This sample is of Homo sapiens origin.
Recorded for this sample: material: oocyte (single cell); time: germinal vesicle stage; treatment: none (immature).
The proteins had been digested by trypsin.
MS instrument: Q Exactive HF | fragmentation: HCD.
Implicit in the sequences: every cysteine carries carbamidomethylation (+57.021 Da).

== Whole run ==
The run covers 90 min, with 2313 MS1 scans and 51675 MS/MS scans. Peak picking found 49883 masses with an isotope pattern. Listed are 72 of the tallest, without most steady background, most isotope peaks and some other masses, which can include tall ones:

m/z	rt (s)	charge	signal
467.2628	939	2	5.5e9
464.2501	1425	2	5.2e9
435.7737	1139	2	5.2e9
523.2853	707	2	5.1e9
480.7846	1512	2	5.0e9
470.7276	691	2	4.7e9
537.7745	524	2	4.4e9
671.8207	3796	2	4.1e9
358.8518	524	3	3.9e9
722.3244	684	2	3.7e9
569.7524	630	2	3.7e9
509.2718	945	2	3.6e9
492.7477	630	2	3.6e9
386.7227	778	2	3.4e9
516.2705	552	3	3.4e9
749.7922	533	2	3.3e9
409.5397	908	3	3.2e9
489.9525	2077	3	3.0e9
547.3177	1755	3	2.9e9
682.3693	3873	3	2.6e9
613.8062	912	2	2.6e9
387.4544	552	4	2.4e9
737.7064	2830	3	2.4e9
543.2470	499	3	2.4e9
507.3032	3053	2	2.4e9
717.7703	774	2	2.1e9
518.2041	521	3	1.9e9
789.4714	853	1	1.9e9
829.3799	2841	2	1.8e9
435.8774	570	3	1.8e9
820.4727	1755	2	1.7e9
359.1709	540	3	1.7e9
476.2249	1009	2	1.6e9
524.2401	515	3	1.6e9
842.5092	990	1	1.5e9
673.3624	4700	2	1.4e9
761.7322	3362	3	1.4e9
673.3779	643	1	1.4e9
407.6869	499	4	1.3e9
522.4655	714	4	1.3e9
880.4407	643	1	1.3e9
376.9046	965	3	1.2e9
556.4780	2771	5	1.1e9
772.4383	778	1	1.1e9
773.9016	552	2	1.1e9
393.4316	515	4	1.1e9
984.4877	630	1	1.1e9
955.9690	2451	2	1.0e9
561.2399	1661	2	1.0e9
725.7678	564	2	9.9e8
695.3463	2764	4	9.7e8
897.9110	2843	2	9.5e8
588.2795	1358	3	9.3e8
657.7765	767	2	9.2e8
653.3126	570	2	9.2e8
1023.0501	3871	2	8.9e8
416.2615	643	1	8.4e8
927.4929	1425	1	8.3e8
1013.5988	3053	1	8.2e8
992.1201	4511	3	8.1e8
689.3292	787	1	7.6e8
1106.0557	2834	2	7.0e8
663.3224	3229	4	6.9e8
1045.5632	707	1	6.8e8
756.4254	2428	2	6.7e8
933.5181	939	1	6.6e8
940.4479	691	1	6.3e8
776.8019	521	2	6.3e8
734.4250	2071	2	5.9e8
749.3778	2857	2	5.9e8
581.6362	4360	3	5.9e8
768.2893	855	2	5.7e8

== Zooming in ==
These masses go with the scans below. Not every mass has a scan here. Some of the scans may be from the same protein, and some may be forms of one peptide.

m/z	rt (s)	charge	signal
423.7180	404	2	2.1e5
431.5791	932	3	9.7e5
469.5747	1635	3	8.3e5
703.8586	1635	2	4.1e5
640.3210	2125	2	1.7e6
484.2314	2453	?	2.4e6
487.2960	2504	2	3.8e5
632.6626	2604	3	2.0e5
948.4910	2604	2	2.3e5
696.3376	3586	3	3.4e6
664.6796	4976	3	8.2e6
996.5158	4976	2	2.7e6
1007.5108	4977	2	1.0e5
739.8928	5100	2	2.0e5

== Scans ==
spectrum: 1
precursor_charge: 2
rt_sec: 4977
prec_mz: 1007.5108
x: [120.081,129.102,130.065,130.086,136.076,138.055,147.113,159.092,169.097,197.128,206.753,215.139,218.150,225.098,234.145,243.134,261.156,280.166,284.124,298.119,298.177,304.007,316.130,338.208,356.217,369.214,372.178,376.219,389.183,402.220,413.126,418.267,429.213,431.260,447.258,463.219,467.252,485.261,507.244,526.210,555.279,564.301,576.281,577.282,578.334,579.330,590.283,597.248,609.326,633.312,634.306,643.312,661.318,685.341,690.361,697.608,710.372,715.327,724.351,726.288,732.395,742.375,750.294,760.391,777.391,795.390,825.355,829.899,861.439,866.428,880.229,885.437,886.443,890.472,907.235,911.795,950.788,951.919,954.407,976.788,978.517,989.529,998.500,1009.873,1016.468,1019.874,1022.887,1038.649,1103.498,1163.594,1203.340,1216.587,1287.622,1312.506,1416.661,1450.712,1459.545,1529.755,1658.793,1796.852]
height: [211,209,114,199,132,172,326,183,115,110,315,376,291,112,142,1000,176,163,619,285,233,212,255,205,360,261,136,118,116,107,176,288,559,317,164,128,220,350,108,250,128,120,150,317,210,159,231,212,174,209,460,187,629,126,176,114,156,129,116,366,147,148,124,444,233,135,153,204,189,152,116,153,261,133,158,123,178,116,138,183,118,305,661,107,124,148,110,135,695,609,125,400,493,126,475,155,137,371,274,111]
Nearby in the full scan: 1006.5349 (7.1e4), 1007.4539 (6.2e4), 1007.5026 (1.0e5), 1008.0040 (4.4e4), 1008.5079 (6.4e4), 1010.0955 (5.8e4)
Assigned peaks:
129.102: y1-H2O+
130.086: y1-NH3+
147.113: y1+
215.139: a2+
218.150: y2+
243.134: b2+
338.208: b3-H2O+
356.217: b3+
372.178: internal ELE
376.219: y4+
389.183: internal SMAV
467.252: b4-H2O+
485.261: b4+
564.301: y6+
715.327: y7+
829.899: y16++
885.437: y9+
886.443: y17++
998.500: precursor-H2O++
1016.468: y10+
1103.498: y11+
1216.587: y12+
1287.622: y13+
1416.661: y14+
1450.712: b13+
1529.755: y15+
1658.793: y16+
1796.852: b17+
Best match: ELLELEALSMAVESTGTAK with a sodium ion in place of a proton (+21.982 Da); the site is not settled, 90%
From: Major vault protein (MVP, Q14764)

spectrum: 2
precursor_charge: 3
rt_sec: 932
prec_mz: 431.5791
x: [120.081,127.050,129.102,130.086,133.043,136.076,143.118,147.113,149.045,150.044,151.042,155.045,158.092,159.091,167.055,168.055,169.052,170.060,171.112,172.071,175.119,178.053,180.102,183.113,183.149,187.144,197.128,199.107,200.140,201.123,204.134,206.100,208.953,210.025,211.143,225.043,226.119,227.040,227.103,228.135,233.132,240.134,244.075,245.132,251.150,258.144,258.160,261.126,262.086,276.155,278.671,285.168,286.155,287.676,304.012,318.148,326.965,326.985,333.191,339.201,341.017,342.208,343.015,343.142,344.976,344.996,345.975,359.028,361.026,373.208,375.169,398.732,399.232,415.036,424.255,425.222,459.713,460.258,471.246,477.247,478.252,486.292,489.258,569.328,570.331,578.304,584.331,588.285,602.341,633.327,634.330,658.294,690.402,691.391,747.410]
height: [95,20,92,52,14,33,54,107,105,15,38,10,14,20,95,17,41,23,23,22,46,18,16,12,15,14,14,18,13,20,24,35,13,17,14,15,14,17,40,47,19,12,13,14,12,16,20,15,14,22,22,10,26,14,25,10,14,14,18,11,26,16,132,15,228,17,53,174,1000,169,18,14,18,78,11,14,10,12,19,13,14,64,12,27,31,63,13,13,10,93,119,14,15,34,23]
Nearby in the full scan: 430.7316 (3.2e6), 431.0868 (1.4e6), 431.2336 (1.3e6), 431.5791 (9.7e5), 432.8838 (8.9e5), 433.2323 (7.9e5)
Assigned peaks:
120.081: immonium F
158.092: y1-NH3+
175.119: y1+
245.132: b4++
251.150: b2+
471.246: b4-H2O+
489.258: b4+
569.328: y10-H2O++
578.304: y5+
584.331: b5-H2O+
602.341: b5+
691.391: y6+
Best match: HLHTLIFNAAR, 90%
From: 5'-nucleotidase domain-containing protein 3 (NT5DC3, Q86UY8)

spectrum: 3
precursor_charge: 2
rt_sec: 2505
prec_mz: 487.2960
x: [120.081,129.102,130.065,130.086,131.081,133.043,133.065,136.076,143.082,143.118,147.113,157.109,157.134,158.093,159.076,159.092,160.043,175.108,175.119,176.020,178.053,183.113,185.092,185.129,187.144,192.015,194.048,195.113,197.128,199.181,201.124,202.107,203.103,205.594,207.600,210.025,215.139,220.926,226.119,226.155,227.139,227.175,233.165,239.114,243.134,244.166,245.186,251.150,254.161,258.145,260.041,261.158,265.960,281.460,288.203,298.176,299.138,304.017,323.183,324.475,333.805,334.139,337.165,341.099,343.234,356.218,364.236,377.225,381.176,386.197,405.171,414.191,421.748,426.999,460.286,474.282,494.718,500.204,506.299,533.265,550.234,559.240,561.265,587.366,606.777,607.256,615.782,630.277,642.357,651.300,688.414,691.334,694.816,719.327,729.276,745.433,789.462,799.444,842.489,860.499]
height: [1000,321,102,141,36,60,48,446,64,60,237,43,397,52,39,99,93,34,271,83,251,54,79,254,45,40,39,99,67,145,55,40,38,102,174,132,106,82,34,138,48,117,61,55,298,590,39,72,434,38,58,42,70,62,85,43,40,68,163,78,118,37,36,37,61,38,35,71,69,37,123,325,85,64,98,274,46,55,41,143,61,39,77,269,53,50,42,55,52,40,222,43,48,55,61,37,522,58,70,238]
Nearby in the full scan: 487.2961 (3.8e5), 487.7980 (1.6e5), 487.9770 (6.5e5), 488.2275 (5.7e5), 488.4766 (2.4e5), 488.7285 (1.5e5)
Assigned peaks:
157.109: y1-H2O+
157.134: a2+
158.093: y1-NH3+
159.092: immonium W
175.119: y1+
185.129: b2+
288.203: y2+
421.748: y7-H2O++
474.282: y3+
587.366: y4+
688.414: y5+
789.462: y6+
842.489: y7-H2O+
860.499: y7+
Best match: LATTLWLR, 99%
From: Reticulophagy regulator 2 (RETREG2, Q8NC44)

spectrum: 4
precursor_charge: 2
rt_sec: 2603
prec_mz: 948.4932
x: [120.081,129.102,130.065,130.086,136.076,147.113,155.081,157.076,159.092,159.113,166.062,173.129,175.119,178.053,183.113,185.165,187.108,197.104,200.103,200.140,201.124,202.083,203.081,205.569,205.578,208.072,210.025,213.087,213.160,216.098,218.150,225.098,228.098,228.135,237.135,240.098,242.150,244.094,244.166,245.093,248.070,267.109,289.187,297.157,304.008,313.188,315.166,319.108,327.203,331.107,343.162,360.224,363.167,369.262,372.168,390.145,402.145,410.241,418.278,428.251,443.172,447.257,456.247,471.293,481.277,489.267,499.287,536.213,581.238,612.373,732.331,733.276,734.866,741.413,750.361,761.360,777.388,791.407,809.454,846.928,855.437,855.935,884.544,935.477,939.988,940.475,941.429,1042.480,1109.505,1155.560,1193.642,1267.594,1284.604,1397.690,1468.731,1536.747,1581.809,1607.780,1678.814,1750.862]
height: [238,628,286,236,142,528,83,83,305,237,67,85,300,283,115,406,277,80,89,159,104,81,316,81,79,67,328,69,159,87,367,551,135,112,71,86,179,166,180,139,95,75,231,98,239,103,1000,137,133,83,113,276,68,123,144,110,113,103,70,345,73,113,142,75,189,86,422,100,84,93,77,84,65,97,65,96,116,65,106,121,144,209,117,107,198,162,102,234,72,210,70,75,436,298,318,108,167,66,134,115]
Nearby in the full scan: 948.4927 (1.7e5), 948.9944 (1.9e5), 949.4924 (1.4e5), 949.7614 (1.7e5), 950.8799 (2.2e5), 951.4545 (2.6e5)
Assigned peaks:
129.102: y1-H2O+
130.086: y1-NH3+
147.113: y1+
159.113: a2+
187.108: b2+
200.140: y2-H2O+
201.124: y2-NH3+
202.083: internal NS
216.098: internal TN
218.150: y2+
228.135: internal VQ
242.150: internal QL
289.187: y3+
297.157: b3-H2O+
313.188: internal QLA
315.166: b3+
360.224: y4+
410.241: b4-H2O+
428.251: b4+
471.293: a5+
481.277: b5-H2O+
499.287: b5+
612.373: b6+
734.866: y14++
741.413: b7+
791.407: y15++
846.928: y16-NH3++
855.437: y16++
855.935: y16++ isotope
941.429: y9+
1042.480: y10+
1155.560: y11+
1284.604: y12+
1397.690: y13+
1468.731: y14+
1536.747: b14+
1581.809: y15+
1607.780: b15+
1678.814: b16+
Best match: SVQLAIEITTNSQEAAAK plus a sodium ion in place of a proton (+21.982 Da), site not determined, 90%
From: Major vault protein (MVP, Q14764)

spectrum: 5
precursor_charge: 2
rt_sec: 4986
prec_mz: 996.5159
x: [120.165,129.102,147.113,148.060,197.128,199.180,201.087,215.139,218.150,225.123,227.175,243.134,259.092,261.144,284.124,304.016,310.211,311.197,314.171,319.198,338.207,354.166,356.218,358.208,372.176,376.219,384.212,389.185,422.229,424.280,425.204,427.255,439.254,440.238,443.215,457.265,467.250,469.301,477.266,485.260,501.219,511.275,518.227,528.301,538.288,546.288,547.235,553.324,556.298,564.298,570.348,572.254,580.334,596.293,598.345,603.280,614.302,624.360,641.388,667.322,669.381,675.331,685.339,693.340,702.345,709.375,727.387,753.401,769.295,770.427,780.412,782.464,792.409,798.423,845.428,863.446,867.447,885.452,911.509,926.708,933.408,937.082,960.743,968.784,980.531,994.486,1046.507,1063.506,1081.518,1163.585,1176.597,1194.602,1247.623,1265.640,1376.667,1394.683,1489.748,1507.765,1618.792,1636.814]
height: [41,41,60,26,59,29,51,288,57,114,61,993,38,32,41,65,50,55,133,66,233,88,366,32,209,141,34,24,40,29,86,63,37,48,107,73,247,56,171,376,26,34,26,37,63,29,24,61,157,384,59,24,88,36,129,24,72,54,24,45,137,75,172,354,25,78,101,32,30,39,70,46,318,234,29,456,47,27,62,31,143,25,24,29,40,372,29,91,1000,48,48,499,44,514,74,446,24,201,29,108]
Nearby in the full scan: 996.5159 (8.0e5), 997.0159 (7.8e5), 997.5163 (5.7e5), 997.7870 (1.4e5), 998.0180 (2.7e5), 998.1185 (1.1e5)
Relative to scan 1, the neutral mass is about 21.99 Da lighter. Shared peaks include that scan's b2+, b3+, b4+, y1+, y2+, y4+ and y6+. Moved by the same mass: scan 1's y7+ to 693.340, y9+ to 863.446, y10+ to 994.486, y11+ to 1081.518, y12+ to 1194.602.
Assigned peaks:
129.102: y1-H2O+
147.113: y1+
199.180: internal LL-CO
201.087: internal EA
215.139: a2+
218.150: y2+
225.123: b2-H2O+
227.175: internal LL
243.134: b2+
314.171: internal LEA
319.198: y3+
338.207: b3-H2O+
354.166: internal ELE-H2O
356.218: b3+
358.208: y4-H2O+
372.176: internal ELE
376.219: y4+
389.185: internal SMAV
427.255: internal LEAL
443.215: internal ELEA
457.265: a4+
467.250: b4-H2O+
469.301: internal LLEL
477.266: y5+
485.260: b4+
546.288: y6-H2O+
564.298: y6+
570.348: a5+
580.334: b5-H2O+
598.345: b5+
675.331: y7-H2O+
693.340: y7+
709.375: b6-H2O+
727.387: b6+
770.427: a7+
780.412: b7-H2O+
792.409: y8+
798.423: b7+
845.428: y9-H2O+
863.446: y9+
911.509: b8+
980.531: b9-H2O+
994.486: y10+
1063.506: y11-H2O+
1081.518: y11+
1176.597: y12-H2O+
1194.602: y12+
1247.623: y13-H2O+
1265.640: y13+
1376.667: y14-H2O+
1394.683: y14+
1489.748: y15-H2O+
1507.765: y15+
1618.792: y16-H2O+
1636.814: y16+
Best match: ELLELEALSMAVESTGTAK, 99%
From: Major vault protein (MVP, Q14764)

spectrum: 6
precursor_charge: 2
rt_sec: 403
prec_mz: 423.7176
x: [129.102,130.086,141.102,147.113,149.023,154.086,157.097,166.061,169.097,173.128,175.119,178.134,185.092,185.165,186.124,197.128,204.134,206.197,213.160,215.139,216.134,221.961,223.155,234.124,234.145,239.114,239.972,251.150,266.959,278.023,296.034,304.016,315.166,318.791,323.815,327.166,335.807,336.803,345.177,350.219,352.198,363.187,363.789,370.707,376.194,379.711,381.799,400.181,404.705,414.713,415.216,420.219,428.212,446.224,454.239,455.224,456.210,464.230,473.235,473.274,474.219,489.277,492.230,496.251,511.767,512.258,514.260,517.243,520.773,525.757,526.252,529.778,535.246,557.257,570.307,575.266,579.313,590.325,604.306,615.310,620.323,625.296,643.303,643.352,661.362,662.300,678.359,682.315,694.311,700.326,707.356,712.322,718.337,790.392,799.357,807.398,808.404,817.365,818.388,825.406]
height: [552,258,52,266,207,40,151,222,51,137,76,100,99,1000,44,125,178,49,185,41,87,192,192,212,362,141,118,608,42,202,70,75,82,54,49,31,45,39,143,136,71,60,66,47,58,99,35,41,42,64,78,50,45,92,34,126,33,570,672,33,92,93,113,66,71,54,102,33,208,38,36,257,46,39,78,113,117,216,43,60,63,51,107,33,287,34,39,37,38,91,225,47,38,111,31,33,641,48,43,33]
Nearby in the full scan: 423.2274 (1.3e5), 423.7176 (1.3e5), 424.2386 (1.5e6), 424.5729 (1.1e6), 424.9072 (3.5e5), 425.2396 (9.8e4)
Assigned peaks:
129.102: y1-H2O+
130.086: y1-NH3+
147.113: y1+
186.124: y2-H2O+
204.134: y2+
216.134: b2+
414.713: precursor-H2O++
615.310: a6+
625.296: b6-H2O+
643.303: b6+
682.315: b7-H2O+
700.326: b7+
718.337: y7+
Best match: KSPNDTGK, 90%
From: Probable G-protein coupled receptor 179 (GPR179, Q6PRD1)
Probably co-isolated: LVLHTSKEESK (3+, m/z 424.24): b2+ 213.160, y2+ 234.145, y3+ 363.187, y4+ 492.230, y5+ 620.323, y6+ 707.356, y7+ 808.404

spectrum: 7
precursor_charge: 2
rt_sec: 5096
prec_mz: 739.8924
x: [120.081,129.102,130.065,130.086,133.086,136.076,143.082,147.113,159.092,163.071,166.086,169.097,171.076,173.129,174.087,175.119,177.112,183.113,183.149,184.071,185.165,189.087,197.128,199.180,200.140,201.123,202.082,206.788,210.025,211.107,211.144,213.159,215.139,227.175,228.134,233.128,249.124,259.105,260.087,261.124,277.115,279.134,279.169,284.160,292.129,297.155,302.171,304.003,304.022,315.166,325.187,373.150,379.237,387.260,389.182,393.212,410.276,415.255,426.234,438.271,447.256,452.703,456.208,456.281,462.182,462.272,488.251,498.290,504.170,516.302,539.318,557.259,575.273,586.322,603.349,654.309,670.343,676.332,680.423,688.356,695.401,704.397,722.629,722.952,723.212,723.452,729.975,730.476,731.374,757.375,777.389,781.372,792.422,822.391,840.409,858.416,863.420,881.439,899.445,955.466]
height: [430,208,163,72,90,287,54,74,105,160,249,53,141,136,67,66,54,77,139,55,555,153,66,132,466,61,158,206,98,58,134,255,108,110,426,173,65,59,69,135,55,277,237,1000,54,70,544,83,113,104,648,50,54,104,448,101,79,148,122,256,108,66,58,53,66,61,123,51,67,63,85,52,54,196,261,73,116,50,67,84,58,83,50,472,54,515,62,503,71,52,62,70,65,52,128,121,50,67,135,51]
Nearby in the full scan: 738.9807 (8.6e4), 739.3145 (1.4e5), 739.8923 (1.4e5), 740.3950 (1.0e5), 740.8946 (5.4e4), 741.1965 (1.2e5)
Assigned peaks:
120.081: immonium F
166.086: y1+
171.076: b2-H2O+
189.087: b2+
260.087: internal DGS
279.169: y2+
284.160: b3-H2O+
302.171: b3+
325.187: internal PIN
387.260: a4+
393.212: y3+
415.255: b4+
426.234: internal TPIN
438.271: internal PINL
498.290: b5-H2O+
516.302: b5+
586.322: y5-NH3+
603.349: y5+
670.343: b7-H2O+
688.356: b7+
704.397: y6+
731.374: precursor-NH3++
757.375: b8-H2O+
858.416: b9-H2O+
955.466: b10-H2O+
Best match: STLITDGSTPINLF, 99%
From: Major vault protein (MVP, Q14764)

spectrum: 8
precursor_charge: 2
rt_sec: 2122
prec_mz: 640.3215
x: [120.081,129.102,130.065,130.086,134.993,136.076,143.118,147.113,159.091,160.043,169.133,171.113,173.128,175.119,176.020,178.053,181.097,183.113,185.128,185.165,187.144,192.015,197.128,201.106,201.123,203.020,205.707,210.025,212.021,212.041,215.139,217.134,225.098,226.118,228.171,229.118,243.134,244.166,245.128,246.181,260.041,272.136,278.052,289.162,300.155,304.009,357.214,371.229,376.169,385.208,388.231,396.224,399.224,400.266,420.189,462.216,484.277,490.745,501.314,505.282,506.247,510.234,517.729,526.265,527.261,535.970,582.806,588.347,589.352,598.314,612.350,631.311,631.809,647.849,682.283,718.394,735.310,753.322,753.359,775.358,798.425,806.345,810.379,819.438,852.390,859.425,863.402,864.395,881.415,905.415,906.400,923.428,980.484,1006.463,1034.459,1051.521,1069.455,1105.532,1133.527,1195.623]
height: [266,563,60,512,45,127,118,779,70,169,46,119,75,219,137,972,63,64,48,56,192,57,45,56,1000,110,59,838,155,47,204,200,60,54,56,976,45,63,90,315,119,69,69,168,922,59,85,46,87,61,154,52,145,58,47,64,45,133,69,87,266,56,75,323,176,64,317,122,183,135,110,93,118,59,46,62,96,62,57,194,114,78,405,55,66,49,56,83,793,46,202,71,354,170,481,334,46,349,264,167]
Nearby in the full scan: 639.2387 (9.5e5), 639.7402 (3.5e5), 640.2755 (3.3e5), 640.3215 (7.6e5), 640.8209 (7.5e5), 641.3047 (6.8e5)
Assigned peaks:
129.102: y1-H2O+
130.086: y1-NH3+
143.118: internal AV-CO
147.113: y1+
171.113: internal AV
185.128: internal LA
201.123: a2+
226.118: internal AGP
228.171: y2-H2O+
229.118: b2+
246.181: y2+
300.155: b3+
357.214: y3-NH3+
371.229: a4+
399.224: b4+
490.745: y9++
505.282: y4+
526.265: y10++
582.806: y11++
631.311: precursor-H2O++
631.809: precursor-NH3++
753.359: y6+
775.358: b8+
810.379: y7+
863.402: y8-H2O+
864.395: y8-NH3+
881.415: y8+
906.400: b9+
980.484: y9+
1006.463: a10+
1034.459: b10+
1051.521: y10+
1105.532: a11+
1133.527: b11+
Best match: DLAVAGPEMQVK plus a sodium ion in place of a proton (+21.982 Da), site not determined, 90%
From: Major vault protein (MVP, Q14764)

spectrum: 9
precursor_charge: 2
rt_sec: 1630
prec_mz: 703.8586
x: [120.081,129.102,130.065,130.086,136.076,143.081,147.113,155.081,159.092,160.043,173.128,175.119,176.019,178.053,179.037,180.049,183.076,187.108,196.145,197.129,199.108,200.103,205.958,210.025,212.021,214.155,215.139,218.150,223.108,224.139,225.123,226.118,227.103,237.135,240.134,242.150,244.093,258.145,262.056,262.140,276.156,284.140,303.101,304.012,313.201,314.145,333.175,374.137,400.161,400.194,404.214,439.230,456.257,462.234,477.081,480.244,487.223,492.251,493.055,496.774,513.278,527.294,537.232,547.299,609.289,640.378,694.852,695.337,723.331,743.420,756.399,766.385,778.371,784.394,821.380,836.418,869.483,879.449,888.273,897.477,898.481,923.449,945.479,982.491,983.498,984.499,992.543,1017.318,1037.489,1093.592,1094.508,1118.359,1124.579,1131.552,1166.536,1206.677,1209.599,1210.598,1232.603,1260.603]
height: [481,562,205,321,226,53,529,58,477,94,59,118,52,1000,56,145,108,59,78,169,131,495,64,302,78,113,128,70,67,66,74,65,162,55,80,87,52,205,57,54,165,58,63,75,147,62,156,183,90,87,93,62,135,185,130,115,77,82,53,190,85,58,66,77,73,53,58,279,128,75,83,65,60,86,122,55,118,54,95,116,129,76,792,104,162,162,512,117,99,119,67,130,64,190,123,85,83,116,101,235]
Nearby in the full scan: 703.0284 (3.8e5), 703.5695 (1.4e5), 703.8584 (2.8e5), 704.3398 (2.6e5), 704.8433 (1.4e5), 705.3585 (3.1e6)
Assigned peaks:
120.081: immonium F
129.102: a2+
130.086: y1-NH3+
147.113: y1+
159.092: immonium W
258.145: y2-H2O+
276.156: y2+
313.201: b3+
462.234: y3+
694.852: precursor-H2O++
695.337: precursor-NH3++
743.420: b7+
945.479: b9+
1094.508: y9+
1131.552: b10+
1232.603: y10-H2O+
1260.603: b11+
Best match: GVRPVSFSDWEK, 90%
From: NADPH:adrenodoxin oxidoreductase, mitochondrial (FDXR, P22570)

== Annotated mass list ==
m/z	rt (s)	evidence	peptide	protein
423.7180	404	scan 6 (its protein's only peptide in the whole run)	KSPNDTGK	GPR179 (rests on one peptide)
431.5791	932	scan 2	HLHTLIFNAAR	NT5DC3
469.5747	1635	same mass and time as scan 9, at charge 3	GVRPVSFSDWEK	FDXR
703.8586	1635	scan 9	GVRPVSFSDWEK	FDXR
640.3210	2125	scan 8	DLAVAGPEMQVK, carrying a sodium ion in place of a proton (+21.982 Da) at an undetermined site	MVP
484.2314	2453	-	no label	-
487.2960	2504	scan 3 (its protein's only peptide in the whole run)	LATTLWLR	RETREG2 (rests on one peptide)
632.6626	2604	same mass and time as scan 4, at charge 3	SVQLAIEITTNSQEAAAK, carrying a sodium ion in place of a proton (+21.982 Da) at an undetermined site	MVP
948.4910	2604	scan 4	SVQLAIEITTNSQEAAAK, carrying a sodium ion in place of a proton (+21.982 Da) at an undetermined site	MVP
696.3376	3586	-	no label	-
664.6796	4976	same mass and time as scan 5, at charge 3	ELLELEALSMAVESTGTAK	MVP
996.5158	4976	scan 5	ELLELEALSMAVESTGTAK	MVP
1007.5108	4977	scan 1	ELLELEALSMAVESTGTAK plus a sodium ion in place of a proton (+21.982 Da), site not determined	MVP
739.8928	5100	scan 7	STLITDGSTPINLF	MVP

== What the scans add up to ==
- Scans 1, 4, 5, 7 and 8: 4 peptides of Major vault protein (MVP, Q14764). These scans cover residues 657-674, 705-723, 809-820 and 829-842 of its 893 residues.